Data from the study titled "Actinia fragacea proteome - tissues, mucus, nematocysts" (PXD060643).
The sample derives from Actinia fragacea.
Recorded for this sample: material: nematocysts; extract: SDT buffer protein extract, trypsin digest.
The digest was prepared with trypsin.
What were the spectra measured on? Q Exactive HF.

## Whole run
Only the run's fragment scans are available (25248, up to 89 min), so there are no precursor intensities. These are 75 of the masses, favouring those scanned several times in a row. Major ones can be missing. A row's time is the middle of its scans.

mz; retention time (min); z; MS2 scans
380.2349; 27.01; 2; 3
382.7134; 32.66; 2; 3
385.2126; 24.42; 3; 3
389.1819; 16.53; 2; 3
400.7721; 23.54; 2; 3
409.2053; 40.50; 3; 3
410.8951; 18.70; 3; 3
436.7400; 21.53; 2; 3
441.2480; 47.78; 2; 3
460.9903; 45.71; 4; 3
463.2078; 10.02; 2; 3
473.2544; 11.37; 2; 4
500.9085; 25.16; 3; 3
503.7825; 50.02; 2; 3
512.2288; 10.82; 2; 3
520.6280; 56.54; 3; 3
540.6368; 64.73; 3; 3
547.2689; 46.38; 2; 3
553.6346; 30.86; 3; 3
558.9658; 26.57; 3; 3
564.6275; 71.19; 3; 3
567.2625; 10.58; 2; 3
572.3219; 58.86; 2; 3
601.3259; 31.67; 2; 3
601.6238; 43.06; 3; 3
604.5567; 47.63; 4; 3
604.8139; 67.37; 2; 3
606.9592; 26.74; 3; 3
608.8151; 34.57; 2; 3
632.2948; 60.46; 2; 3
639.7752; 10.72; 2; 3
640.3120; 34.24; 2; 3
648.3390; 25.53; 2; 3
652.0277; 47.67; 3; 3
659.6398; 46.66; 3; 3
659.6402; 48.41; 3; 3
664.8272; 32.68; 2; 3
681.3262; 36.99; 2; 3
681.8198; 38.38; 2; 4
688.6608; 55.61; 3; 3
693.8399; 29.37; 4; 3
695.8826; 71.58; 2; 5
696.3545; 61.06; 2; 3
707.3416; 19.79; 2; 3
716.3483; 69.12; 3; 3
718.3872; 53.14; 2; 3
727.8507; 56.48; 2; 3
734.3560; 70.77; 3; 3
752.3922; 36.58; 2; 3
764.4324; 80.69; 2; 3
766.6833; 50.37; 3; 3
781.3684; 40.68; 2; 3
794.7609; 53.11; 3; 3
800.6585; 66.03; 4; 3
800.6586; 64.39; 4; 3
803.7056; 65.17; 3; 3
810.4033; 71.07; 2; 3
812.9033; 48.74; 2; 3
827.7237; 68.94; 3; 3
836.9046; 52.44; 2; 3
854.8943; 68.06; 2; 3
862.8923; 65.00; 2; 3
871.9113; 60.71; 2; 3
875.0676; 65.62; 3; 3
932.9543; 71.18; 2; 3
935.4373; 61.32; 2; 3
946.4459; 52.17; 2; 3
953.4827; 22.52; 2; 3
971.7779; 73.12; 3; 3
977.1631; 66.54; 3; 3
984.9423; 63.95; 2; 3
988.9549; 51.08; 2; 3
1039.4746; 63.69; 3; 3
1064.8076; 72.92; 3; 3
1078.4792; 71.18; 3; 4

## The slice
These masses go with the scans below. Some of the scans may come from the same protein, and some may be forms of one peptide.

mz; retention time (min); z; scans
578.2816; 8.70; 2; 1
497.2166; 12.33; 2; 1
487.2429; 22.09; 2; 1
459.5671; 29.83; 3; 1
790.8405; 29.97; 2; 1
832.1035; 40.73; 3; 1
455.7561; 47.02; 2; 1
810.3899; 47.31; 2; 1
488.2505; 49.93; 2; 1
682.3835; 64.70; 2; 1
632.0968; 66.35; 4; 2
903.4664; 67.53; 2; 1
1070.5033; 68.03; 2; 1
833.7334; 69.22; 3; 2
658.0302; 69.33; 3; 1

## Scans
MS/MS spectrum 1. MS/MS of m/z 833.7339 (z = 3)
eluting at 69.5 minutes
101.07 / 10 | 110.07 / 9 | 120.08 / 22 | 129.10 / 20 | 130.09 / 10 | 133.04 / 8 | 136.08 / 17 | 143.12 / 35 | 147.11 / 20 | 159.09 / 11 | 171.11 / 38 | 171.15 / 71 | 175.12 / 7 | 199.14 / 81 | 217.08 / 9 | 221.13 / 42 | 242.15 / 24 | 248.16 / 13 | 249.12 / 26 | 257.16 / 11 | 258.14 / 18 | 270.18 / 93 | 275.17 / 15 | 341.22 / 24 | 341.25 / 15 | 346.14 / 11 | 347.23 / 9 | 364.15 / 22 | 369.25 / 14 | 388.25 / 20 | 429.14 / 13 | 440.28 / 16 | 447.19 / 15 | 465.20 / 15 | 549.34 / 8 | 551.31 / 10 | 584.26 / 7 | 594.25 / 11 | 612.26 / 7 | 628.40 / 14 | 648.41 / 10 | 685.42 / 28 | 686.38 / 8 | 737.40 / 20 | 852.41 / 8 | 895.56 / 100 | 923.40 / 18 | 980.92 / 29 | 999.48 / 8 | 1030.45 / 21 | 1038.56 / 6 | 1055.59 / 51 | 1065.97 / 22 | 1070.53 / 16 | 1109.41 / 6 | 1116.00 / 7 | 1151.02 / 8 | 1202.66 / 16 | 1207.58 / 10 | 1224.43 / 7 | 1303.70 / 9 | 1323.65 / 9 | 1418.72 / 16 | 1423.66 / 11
Proposed peptide: VVAVAVDGSDYSEHAFDWYLQK (99%)
Source protein: Uncharacterized protein LOC116290039 (LOC116290039, A0A6P8H8X8, Actinia tenebrosa)
Fragment ions: 101.07 imm Q, 110.07 imm H, 120.08 imm F, 129.10 y1-H2O, 130.09 y1-NH3, 136.08 imm Y, 143.12 internal VA-CO, 147.11 y1, 159.09 imm W, 171.11 internal VA, 171.15 a2, 199.14 b2, 217.08 internal SE, 242.15 internal LQ, 257.16 y2-H2O, 258.14 y2-NH3, 270.18 b3, 275.17 y2, 341.22 internal VAVA, 341.25 a4, 369.25 b4, 388.25 y3, 440.28 b5, 551.31 y4, 737.40 y5, 852.41 y6, 923.40 y15(2+), 980.92 y16(2+), 999.48 y7, 1030.45 y17(2+), 1065.97 y18(2+), 1070.53 y8, 1151.02 y20(2+), 1207.58 y9, 1423.66 y11

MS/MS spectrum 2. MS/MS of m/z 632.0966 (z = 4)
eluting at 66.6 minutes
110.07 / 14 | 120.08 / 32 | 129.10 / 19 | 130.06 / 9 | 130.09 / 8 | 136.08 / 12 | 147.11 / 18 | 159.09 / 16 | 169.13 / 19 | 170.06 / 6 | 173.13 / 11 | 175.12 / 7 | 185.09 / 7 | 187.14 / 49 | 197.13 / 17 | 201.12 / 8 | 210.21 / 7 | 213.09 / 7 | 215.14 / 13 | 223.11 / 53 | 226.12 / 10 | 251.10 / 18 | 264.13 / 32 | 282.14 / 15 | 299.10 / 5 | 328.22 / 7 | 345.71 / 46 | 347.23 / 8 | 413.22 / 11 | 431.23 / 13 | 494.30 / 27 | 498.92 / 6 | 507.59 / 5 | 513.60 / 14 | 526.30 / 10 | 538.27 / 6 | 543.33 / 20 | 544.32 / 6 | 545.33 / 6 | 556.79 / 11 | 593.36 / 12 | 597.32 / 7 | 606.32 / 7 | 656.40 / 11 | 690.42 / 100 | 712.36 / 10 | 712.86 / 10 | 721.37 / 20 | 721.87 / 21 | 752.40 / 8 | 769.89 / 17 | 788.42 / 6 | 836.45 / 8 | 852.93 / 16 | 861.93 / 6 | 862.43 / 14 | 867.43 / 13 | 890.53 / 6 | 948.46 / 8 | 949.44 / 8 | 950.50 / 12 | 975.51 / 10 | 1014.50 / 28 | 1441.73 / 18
Proposed peptide: DKDKVEFIHVTEPPSLPVFSLK (99%)
Source protein: Uncharacterized protein LOC116290039 (LOC116290039, A0A6P8H8X8, Actinia tenebrosa)
Fragment ions: 110.07 imm H, 120.08 imm F, 129.10 y1-H2O, 130.09 y1-NH3, 147.11 y1, 169.13 internal PV-CO, 173.13 internal VT-CO, 185.09 internal PS, 197.13 internal PV, 201.12 internal VT, 226.12 b2-H2O, 264.13 internal PPS-H2O, 282.14 internal PPS, 345.71 y6(2+), 347.23 y3, 431.23 internal PVFS, 494.30 y4, 513.60 b13(3+), 556.79 b9(2+), 593.36 y5, 597.32 b10-H2O(2+), 606.32 b10(2+), 690.42 y6, 712.36 b12-H2O(2+), 712.86 b12-H2O(2+)+i, 721.37 b12(2+), 721.87 b12(2+)+i, 769.89 b13(2+), 852.93 b15-H2O(2+), 861.93 b15(2+), 862.43 b7, 890.53 y8, 975.51 b8, 1441.73 b12

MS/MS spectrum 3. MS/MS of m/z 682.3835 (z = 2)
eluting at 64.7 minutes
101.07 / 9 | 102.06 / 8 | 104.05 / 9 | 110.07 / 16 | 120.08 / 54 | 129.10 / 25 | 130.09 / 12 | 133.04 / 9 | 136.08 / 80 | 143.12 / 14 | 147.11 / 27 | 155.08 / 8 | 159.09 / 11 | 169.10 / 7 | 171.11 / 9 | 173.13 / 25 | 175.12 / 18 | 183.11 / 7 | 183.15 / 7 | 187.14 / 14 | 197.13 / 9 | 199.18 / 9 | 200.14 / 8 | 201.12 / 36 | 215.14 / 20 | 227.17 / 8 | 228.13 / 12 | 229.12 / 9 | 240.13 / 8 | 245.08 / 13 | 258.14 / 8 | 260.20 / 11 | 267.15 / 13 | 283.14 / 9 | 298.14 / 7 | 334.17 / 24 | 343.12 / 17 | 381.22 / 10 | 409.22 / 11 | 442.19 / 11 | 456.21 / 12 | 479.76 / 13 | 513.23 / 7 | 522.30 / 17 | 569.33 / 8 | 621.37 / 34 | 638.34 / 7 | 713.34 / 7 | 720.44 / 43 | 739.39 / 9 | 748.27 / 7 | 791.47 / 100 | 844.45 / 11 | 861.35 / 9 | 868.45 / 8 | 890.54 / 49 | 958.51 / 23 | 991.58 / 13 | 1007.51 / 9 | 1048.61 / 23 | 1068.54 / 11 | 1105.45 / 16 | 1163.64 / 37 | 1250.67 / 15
Proposed peptide: LSDGTVAVVLFSR (99%)
Source protein: Alpha-galactosidase (LOC116299921, A0A6P8I8V6, Actinia tenebrosa)
Fragment ions: 120.08 imm F, 143.12 internal VA-CO, 171.11 internal VA, 173.13 a2, 175.12 y1, 183.11 b2-H2O, 201.12 b2, 240.13 internal GTV-H2O, 258.14 internal GTV, 298.14 b3-H2O, 409.22 y3, 456.21 b5-H2O, 522.30 y4, 621.37 y5, 720.44 y6, 791.47 y7, 890.54 y8, 991.58 y9, 1048.61 y10, 1163.64 y11, 1250.67 y12

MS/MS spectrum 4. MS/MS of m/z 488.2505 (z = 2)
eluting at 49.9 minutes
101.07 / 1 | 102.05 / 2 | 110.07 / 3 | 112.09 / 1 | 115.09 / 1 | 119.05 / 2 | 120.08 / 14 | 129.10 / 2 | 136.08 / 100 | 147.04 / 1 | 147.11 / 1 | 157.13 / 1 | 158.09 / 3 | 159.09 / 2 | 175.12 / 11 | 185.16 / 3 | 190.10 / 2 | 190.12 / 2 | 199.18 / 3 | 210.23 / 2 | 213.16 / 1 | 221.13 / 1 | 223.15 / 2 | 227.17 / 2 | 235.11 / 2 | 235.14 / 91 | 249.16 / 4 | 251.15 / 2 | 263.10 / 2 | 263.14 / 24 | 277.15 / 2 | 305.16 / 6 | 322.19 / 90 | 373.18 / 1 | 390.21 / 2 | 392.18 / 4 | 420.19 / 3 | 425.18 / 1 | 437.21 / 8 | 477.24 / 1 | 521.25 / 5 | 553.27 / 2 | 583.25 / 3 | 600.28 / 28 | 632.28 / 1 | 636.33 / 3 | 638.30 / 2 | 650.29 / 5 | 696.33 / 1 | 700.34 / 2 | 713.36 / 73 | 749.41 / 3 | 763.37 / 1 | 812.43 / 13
Proposed peptide: YVIYDFR (99%)
Source protein: Cofilin-like (LOC116301184, A0A6P8IHC5, Actinia tenebrosa)
Fragment ions: 112.09 imm R-NH3, 120.08 imm F, 136.08 imm Y, 158.09 y1-NH3, 175.12 y1, 185.16 internal VI-CO, 213.16 internal VI, 235.11 internal DF-CO, 235.14 a2, 249.16 internal IY-CO, 263.10 internal DF, 263.14 b2, 277.15 internal IY, 305.16 y2-NH3, 322.19 y2, 392.18 internal IYD, 420.19 y3-NH3, 437.21 y3, 583.25 y4-NH3, 600.28 y4, 696.33 y5-NH3, 713.36 y5, 812.43 y6

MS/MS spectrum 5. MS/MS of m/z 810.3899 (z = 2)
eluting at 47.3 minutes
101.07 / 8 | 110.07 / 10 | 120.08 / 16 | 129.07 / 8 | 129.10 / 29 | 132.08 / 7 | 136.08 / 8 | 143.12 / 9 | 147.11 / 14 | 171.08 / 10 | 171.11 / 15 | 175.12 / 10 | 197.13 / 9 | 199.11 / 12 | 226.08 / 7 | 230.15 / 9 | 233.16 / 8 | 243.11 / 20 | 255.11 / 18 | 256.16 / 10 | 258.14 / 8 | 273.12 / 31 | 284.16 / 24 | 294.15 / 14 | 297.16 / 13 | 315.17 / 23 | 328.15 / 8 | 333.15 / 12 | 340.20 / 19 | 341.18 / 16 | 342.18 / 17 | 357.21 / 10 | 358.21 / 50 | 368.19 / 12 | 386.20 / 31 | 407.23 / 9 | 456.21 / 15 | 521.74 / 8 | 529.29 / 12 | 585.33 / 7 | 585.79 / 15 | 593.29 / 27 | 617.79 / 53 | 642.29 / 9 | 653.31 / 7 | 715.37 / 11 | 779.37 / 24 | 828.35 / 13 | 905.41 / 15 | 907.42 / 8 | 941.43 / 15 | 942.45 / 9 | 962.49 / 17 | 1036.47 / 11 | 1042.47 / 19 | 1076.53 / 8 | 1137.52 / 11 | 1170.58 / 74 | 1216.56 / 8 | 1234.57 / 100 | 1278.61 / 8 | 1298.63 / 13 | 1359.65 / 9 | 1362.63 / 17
Proposed peptide: SGIGAPTEQWGEIM(+15.99)K (99%)
Source protein: Uncharacterized protein LOC116290039 (LOC116290039, A0A6P8H8X8, Actinia tenebrosa)
Fragment ions: 101.07 imm Q, 129.10 y1-H2O, 147.11 y1, 230.15 a3, 258.14 b3, 294.15 y2, 297.16 b4-H2O, 315.17 b4, 328.15 internal PTE, 358.21 a5, 368.19 b5-H2O, 386.20 b5, 407.23 y3, 456.21 internal PTEQ, 529.29 y5-CH4SO, 585.79 y10-CH4SO(2+), 593.29 y5, 617.79 y10(2+), 642.29 internal PTEQW, 653.31 y11(2+), 715.37 y6-CH4SO, 779.37 y6, 1036.47 y8, 1137.52 y9, 1170.58 y10-CH4SO, 1216.56 y10-H2O, 1234.57 y10, 1298.63 y12-CH4SO, 1362.63 y12

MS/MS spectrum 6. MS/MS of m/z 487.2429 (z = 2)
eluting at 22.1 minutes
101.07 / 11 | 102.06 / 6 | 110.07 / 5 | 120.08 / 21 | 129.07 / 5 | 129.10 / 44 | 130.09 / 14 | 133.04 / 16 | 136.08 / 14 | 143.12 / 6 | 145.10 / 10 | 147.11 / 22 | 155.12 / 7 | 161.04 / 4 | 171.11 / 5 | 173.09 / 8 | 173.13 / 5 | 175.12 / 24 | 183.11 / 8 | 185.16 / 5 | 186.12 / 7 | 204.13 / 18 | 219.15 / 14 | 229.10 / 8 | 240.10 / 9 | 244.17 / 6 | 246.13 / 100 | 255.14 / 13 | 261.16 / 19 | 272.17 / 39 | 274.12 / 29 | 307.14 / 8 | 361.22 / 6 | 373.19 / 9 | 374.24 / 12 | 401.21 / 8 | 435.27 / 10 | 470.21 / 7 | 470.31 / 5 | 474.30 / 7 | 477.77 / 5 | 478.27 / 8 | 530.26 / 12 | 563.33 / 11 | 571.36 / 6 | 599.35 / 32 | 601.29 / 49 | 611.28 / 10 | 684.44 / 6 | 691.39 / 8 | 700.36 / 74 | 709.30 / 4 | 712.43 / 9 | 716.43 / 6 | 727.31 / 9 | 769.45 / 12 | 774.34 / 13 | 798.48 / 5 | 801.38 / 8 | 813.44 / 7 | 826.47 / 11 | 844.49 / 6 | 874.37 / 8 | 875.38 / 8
Proposed peptide: unidentified

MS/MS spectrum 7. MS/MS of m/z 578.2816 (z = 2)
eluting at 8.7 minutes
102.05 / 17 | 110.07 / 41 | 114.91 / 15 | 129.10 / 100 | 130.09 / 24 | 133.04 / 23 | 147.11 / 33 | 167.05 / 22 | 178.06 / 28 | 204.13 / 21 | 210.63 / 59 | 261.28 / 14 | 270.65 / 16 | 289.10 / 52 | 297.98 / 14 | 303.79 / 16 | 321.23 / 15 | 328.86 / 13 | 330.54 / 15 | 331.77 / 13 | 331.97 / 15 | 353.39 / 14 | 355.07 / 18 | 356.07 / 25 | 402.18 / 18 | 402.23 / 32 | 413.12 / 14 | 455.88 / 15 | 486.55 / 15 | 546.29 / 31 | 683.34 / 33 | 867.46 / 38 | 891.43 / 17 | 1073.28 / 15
Proposed peptide: C(+57.02)QLAHGSPTGK (99%)
Source protein: PDZ domain-containing protein GIPC1-like (LOC116293059, A0A6P8HKH9, Actinia tenebrosa)
Fragment ions: 110.07 imm H, 129.10 y1-H2O, 130.09 y1-NH3, 133.04 a1, 147.11 y1, 204.13 y2, 289.10 b2, 402.18 b3, 402.23 y4, 546.29 y6, 683.34 y7, 867.46 y9

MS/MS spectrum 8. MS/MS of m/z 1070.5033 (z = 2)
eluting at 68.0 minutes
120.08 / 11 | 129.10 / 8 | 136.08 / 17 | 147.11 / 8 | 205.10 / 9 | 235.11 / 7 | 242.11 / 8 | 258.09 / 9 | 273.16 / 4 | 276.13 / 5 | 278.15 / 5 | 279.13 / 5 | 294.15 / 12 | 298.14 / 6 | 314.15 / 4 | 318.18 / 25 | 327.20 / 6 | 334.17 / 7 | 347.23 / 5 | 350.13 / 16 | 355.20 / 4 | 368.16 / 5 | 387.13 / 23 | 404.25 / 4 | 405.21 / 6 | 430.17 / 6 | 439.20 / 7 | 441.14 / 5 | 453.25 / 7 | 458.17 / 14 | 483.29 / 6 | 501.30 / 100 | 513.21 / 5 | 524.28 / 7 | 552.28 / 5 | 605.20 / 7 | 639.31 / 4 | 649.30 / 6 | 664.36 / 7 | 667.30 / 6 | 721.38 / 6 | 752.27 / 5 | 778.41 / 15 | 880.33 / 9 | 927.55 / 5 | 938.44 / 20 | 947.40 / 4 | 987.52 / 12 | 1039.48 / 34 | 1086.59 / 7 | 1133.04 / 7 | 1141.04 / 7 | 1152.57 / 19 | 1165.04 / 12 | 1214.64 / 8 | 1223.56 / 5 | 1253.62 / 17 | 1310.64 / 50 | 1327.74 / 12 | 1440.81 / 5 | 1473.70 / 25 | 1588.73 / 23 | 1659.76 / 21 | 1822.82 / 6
Proposed peptide: FGIYADYGTLTC(+57.02)GGYPGSIK (99%)
Source protein: Alpha-galactosidase (LOC116299921, A0A6P8I8V6, Actinia tenebrosa)
Fragment ions: 120.08 imm F, 129.10 y1-H2O, 136.08 imm Y, 147.11 y1, 205.10 b2, 235.11 internal YA, 242.11 internal PGS, 318.18 b3, 334.17 internal GIY, 347.23 y3, 350.13 internal YAD, 355.20 internal PGSI, 404.25 y4, 405.21 internal GIYA, 483.29 y5-H2O, 501.30 y5, 524.28 a5, 552.28 b5, 639.31 a6, 649.30 b6-H2O, 664.36 y6, 667.30 b6, 721.38 y7, 778.41 y8, 938.44 y9, 1039.48 y10, 1152.57 y11, 1253.62 y12, 1310.64 y13, 1473.70 y14, 1588.73 y15, 1659.76 y16, 1822.82 y17
Probably mixed in: KIAADTTLLQVTANLEQVGR (2+, m/z 1071.10): 927.55 b9, 987.52 y9, 1086.59 y10, 1214.64 y11, 1327.74 y12, 1440.81 y13

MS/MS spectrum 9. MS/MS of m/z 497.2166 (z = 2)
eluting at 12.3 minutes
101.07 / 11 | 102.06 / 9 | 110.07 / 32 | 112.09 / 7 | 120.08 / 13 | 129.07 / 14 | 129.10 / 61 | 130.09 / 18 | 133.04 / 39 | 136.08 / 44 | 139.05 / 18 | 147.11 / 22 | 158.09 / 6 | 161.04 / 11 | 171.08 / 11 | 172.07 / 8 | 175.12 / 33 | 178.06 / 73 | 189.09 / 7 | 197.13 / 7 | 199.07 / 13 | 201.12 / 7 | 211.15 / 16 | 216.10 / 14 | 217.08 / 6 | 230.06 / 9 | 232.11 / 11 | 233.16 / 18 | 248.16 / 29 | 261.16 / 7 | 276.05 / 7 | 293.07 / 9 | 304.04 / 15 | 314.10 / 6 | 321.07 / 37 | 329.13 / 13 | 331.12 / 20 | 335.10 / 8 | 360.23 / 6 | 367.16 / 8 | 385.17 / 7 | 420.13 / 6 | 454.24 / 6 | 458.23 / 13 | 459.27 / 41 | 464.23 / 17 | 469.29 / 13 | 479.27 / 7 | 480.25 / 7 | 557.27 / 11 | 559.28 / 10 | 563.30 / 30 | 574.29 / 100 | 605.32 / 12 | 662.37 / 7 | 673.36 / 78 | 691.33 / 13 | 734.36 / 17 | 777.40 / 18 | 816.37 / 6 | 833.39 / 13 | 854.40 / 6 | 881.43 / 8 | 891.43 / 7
Proposed peptide: C(+57.02)C(+57.02)VN(+0.98)GQVR (99%)
Source protein: Fumarylacetoacetate hydrolase domain-containing protein 2-like (LOC116302201, A0A6P8IKK9, Actinia tenebrosa)
Fragment ions: 101.07 imm Q, 112.09 imm R-NH3, 133.04 a1, 158.09 y1-NH3, 175.12 y1, 293.07 a2, 321.07 b2, 420.13 b3, 459.27 y4, 557.27 y5-NH3, 574.29 y5, 673.36 y6, 816.37 y7-NH3, 833.39 y7

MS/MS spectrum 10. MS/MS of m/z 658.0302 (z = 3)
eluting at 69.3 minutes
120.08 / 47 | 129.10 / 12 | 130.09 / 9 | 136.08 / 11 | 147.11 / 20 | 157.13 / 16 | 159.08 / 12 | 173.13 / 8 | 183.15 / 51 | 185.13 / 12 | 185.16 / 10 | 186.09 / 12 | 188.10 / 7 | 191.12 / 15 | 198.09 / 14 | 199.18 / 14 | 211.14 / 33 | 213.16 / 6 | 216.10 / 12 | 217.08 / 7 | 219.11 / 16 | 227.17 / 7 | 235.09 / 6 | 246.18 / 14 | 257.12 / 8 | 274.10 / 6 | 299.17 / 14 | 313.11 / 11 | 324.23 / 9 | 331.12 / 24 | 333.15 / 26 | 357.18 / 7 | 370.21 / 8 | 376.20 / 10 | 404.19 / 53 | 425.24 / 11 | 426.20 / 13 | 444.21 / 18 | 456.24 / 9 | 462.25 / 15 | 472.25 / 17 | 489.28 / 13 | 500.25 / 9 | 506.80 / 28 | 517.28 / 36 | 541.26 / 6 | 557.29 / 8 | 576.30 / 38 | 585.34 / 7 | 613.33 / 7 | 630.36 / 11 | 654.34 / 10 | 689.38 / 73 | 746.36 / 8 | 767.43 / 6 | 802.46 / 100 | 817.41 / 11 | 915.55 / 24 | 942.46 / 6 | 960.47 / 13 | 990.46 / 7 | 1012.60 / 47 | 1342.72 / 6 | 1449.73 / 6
Proposed peptide: FANAIIGTGDPIILNSEVK (99%)
Source protein: Fumarylacetoacetate hydrolase domain-containing protein 2-like (LOC116302201, A0A6P8IKK9, Actinia tenebrosa)
Fragment ions: 120.08 imm F, 129.10 y1-H2O, 130.09 y1-NH3, 147.11 y1, 157.13 internal AI-CO, 159.08 internal GT, 183.15 internal PI-CO, 185.13 internal AI, 186.09 internal AN, 191.12 a2, 198.09 internal GTG-H2O, 199.18 internal II-CO, 211.14 internal PI, 216.10 internal GTG, 217.08 internal SE, 219.11 b2, 227.17 internal II, 246.18 y2, 257.12 internal ANA, 274.10 internal TGD, 299.17 internal NAI, 313.11 internal NSE-H2O, 324.23 internal PII, 331.12 internal NSE, 333.15 b3, 370.21 internal ANAI, 376.20 a4, 404.19 b4, 444.21 internal LNSE, 462.25 y4, 489.28 a5, 500.25 b5-NH3, 506.80 y9(2+), 517.28 b5, 576.30 y5, 613.33 b6-NH3, 630.36 b6, 689.38 y6, 802.46 y7, 915.55 y8, 942.46 b10-H2O, 960.47 b10, 1012.60 y9, 1342.72 y13

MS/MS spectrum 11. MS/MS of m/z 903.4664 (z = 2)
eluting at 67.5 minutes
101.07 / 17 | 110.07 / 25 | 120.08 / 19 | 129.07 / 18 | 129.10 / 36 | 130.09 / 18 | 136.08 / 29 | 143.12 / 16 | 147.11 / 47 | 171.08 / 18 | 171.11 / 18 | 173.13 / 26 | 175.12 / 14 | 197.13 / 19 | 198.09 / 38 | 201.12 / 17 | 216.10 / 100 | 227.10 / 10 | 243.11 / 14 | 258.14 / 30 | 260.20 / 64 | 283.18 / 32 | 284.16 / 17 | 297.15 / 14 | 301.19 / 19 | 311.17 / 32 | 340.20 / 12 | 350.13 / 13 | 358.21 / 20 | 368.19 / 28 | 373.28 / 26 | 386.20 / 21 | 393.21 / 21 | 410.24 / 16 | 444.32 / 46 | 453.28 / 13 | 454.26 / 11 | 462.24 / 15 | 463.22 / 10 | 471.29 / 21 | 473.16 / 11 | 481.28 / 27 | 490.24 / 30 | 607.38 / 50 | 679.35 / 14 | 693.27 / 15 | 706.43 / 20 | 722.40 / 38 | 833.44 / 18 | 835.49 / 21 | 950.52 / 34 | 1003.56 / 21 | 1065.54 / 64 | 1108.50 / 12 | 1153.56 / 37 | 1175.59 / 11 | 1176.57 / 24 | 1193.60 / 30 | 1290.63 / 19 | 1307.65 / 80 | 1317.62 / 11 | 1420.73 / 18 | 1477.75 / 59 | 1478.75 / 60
Proposed peptide: GASLGLNQDDIDYAILK (99%)
Source protein: Uncharacterized protein LOC116306827 (LOC116306827, A0A6P8IZ73, Actinia tenebrosa)
Fragment ions: 101.07 a2, 129.07 b2, 129.10 y1-H2O, 130.09 y1-NH3, 136.08 imm Y, 143.12 internal LG-CO, 147.11 y1, 171.11 internal LG, 173.13 internal SL-CO, 198.09 b3-H2O, 201.12 internal SL, 216.10 b3, 243.11 internal NQ, 258.14 internal SLG, 260.20 y2, 311.17 b4-H2O, 350.13 internal DYA, 358.21 a5, 368.19 b5-H2O, 373.28 y3, 386.20 b5, 444.32 y4, 463.22 internal IDYA, 473.16 internal NQDD, 481.28 b6-H2O, 607.38 y5, 722.40 y6, 835.49 y7, 950.52 y8, 1065.54 y9, 1175.59 y10-H2O, 1176.57 y10-NH3, 1193.60 y10, 1290.63 y11-NH3, 1307.65 y11, 1420.73 y12, 1477.75 y13, 1478.75 y13+i

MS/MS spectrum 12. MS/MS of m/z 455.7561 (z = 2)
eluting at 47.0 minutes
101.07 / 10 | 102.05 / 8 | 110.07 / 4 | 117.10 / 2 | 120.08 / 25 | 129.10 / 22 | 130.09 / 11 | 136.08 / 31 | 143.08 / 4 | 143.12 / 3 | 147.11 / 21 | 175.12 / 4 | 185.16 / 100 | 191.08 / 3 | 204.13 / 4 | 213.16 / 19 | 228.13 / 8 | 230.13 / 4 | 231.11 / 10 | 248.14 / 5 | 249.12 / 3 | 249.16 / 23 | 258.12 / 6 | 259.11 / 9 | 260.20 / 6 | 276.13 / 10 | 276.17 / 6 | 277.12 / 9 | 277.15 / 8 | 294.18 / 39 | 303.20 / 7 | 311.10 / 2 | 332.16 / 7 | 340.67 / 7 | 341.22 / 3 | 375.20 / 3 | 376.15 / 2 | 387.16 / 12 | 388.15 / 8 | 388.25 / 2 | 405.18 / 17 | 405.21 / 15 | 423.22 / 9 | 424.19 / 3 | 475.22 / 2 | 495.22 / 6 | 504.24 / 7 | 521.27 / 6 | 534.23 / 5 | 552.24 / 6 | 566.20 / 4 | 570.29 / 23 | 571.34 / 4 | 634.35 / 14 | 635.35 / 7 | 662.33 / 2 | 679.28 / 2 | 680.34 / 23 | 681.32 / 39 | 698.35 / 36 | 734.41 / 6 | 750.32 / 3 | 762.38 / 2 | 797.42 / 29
Proposed peptide: LVQFEFK (99%)
Source protein: Fumarylacetoacetate hydrolase domain-containing protein 2-like (LOC116302201, A0A6P8IKK9, Actinia tenebrosa)
Fragment ions: 101.07 imm Q, 102.05 imm E, 120.08 imm F, 129.10 y1-H2O, 130.09 y1-NH3, 147.11 y1, 185.16 a2, 213.16 b2, 228.13 internal VQ, 248.14 internal QF-CO, 249.12 internal FE-CO, 259.11 internal FE-H2O, 276.13 internal QF, 276.17 y2-H2O, 277.12 internal FE, 277.15 y2-NH3, 294.18 y2, 340.67 y5-H2O(2+), 341.22 b3, 375.20 internal VQF, 387.16 internal QFE-H2O, 405.18 internal QFE, 405.21 y3-H2O, 423.22 y3, 424.19 internal FEF, 504.24 internal VQFE, 552.24 internal QFEF, 570.29 y4, 680.34 y5-H2O, 681.32 y5-NH3, 698.35 y5, 797.42 y6

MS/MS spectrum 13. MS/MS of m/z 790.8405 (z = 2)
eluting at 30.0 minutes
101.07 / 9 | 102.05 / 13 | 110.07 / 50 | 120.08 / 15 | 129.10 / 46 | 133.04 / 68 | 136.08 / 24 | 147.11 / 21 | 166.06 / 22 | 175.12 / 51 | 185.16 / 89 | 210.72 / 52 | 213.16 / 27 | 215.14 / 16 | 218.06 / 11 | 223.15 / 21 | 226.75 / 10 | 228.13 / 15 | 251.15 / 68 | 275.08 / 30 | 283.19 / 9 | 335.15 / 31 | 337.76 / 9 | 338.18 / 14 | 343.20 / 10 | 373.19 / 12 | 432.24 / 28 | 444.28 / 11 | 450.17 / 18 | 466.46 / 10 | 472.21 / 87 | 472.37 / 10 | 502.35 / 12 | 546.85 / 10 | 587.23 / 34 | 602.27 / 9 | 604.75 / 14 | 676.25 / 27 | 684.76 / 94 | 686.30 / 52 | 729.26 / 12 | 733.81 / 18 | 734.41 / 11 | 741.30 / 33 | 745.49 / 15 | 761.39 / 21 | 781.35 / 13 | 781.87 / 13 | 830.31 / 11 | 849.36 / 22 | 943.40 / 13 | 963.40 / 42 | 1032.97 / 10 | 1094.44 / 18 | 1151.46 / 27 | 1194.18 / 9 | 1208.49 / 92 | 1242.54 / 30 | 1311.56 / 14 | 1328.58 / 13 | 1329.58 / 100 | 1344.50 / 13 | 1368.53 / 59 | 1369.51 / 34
Proposed peptide: VLC(+57.02)GGMNYVDHC(+57.02)R (99%)
Source protein: Fumarylacetoacetate hydrolase domain-containing protein 2-like (LOC116302201, A0A6P8IKK9, Actinia tenebrosa)
Fragment ions: 110.07 imm H, 133.04 imm C(cam), 136.08 imm Y, 175.12 y1, 185.16 a2, 213.16 b2, 218.06 internal C(+57.02)G, 275.08 internal C(+57.02)GG, 335.15 y2, 373.19 b3, 472.21 y3, 587.23 y4, 604.75 y10(2+), 676.25 y11-NH3(2+), 684.76 y11(2+), 686.30 y5, 741.30 y12(2+), 849.36 y6, 963.40 y7, 1094.44 y8, 1151.46 y9, 1208.49 y10, 1368.53 y11

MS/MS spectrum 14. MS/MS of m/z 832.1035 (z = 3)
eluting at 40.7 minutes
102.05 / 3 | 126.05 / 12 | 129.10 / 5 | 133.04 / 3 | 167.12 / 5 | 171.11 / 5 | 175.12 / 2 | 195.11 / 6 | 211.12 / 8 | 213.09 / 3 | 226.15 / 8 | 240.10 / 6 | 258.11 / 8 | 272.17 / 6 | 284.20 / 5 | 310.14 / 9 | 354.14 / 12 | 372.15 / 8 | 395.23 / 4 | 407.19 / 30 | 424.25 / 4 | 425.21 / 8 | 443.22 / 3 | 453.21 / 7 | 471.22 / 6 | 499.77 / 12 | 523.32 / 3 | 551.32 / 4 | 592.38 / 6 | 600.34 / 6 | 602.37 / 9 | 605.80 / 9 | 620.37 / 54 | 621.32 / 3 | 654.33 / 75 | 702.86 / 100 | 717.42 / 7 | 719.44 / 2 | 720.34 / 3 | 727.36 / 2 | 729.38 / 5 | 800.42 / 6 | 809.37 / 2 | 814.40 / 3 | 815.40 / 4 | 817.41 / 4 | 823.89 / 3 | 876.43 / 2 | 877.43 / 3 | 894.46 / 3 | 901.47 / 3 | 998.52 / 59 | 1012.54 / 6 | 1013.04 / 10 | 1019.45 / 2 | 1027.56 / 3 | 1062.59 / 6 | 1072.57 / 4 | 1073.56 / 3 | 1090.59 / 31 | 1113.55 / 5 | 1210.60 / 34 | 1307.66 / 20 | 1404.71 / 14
Proposed peptide: EQNVPKPTPVPPPDPTAETQVPR (99%)
Source protein: PDZ domain-containing protein GIPC1-like (LOC116293059, A0A6P8HKH9, Actinia tenebrosa)
Fragment ions: 102.05 a1, 167.12 internal PP-CO, 175.12 y1, 195.11 internal PP, 213.09 internal PD, 226.15 internal PK, 240.10 b2-H2O, 258.11 b2, 272.17 y2, 310.14 internal PPD, 354.14 b3-H2O, 372.15 b3, 395.23 internal PTPV, 407.19 internal PPPD, 424.25 internal PKPT, 443.22 a4, 453.21 b4-H2O, 471.22 b4, 499.77 y9(2+), 600.34 y5, 605.80 y11(2+), 620.37 internal PKPTPV, 654.33 y12(2+), 702.86 y13(2+), 729.38 y6, 800.42 y7, 877.43 b8-NH3, 894.46 b8, 901.47 y8, 998.52 y9, 1012.54 y19(2+), 1013.04 y19(2+)+i, 1062.59 a10, 1072.57 b10-H2O, 1073.56 b10-NH3, 1090.59 b10, 1113.55 y10, 1210.60 y11, 1307.66 y12, 1404.71 y13

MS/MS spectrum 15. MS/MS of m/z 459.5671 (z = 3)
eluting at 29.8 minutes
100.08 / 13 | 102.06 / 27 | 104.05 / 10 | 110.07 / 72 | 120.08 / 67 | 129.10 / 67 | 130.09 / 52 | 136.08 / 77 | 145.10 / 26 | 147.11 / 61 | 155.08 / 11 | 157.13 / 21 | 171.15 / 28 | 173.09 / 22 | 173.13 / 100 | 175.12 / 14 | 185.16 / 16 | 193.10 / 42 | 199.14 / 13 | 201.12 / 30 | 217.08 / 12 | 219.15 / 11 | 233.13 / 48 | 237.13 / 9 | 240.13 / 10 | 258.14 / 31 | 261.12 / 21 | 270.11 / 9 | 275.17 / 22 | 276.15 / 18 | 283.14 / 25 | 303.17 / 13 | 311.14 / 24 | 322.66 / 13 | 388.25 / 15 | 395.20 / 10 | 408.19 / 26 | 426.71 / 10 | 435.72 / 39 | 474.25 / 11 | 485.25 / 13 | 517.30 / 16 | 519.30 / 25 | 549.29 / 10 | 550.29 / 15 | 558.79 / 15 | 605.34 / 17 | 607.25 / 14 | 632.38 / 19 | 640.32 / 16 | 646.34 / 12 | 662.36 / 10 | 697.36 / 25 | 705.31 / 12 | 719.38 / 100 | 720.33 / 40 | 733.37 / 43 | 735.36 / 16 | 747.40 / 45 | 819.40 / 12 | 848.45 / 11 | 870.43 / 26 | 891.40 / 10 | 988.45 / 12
Proposed peptide: PYFVHSEGALEK (99%)
Source protein: Uncharacterized protein LOC116306827 (LOC116306827, A0A6P8IZ73, Actinia tenebrosa)
Fragment ions: 102.06 imm E, 110.07 imm H, 120.08 imm F, 129.10 y1-H2O, 130.09 y1-NH3, 136.08 imm Y, 147.11 y1, 217.08 internal SE, 233.13 a2, 237.13 internal VH, 258.14 y2-H2O, 261.12 b2, 276.15 y2, 283.14 internal YF-CO, 311.14 internal YF, 322.66 b5(2+), 408.19 b3, 426.71 y8-H2O(2+), 435.72 y8(2+), 485.25 y9(2+), 517.30 y5, 558.79 y10(2+), 640.32 y11(2+), 646.34 y6, 733.37 y7, 870.43 y8, 988.45 b9

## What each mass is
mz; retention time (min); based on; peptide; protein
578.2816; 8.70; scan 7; C(+57.02)QLAHGSPTGK; PDZ domain-containing protein GIPC1-like (A0A6P8HKH9)
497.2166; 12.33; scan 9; C(+57.02)C(+57.02)VN(+0.98)GQVR; Fumarylacetoacetate hydrolase domain-containing protein 2-like (A0A6P8IKK9)
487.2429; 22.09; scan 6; unknown; -
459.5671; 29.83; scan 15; PYFVHSEGALEK; Uncharacterized protein LOC116306827 (A0A6P8IZ73)
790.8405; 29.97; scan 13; VLC(+57.02)GGMNYVDHC(+57.02)R; Fumarylacetoacetate hydrolase domain-containing protein 2-like (A0A6P8IKK9)
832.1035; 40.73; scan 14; EQNVPKPTPVPPPDPTAETQVPR; PDZ domain-containing protein GIPC1-like (A0A6P8HKH9)
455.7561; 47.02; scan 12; LVQFEFK; Fumarylacetoacetate hydrolase domain-containing protein 2-like (A0A6P8IKK9)
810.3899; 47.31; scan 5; SGIGAPTEQWGEIM(+15.99)K; Uncharacterized protein LOC116290039 (A0A6P8H8X8)
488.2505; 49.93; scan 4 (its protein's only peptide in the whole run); YVIYDFR; Cofilin-like (A0A6P8IHC5) (rests on one peptide)
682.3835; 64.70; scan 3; LSDGTVAVVLFSR; Alpha-galactosidase (A0A6P8I8V6)
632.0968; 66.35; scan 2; DKDKVEFIHVTEPPSLPVFSLK; Uncharacterized protein LOC116290039 (A0A6P8H8X8)
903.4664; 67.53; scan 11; GASLGLNQDDIDYAILK; Uncharacterized protein LOC116306827 (A0A6P8IZ73)
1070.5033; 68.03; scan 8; FGIYADYGTLTC(+57.02)GGYPGSIK; Alpha-galactosidase (A0A6P8I8V6)
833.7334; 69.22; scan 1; VVAVAVDGSDYSEHAFDWYLQK; Uncharacterized protein LOC116290039 (A0A6P8H8X8)
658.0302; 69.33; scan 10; FANAIIGTGDPIILNSEVK; Fumarylacetoacetate hydrolase domain-containing protein 2-like (A0A6P8IKK9)

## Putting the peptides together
- Scans 1, 2 and 5: 3 peptides of Uncharacterized protein LOC116290039 (LOC116290039, A0A6P8H8X8, Actinia tenebrosa). These scans cover residues 9-30 and 34-70 of its 156 residues.
- Scans 3 and 8: 2 peptides of Alpha-galactosidase (LOC116299921, A0A6P8I8V6, Actinia tenebrosa). These scans cover residues 126-145 and 339-351 of its 409 residues.
- Scans 7 and 14: 2 peptides of PDZ domain-containing protein GIPC1-like (LOC116293059, A0A6P8HKH9, Actinia tenebrosa). These scans cover residues 87-109 and 114-124 of its 391 residues.
- Scans 9, 10, 12 and 13: 4 peptides of Fumarylacetoacetate hydrolase domain-containing protein 2-like (LOC116302201, A0A6P8IKK9, Actinia tenebrosa). These scans cover residues 3-9, 80-92, 108-126 and 209-216 of its 288 residues.
- Scans 11 and 15: 2 peptides of Uncharacterized protein LOC116306827 (LOC116306827, A0A6P8IZ73, Actinia tenebrosa). These scans cover residues 16-32 and 258-269 of its 357 residues.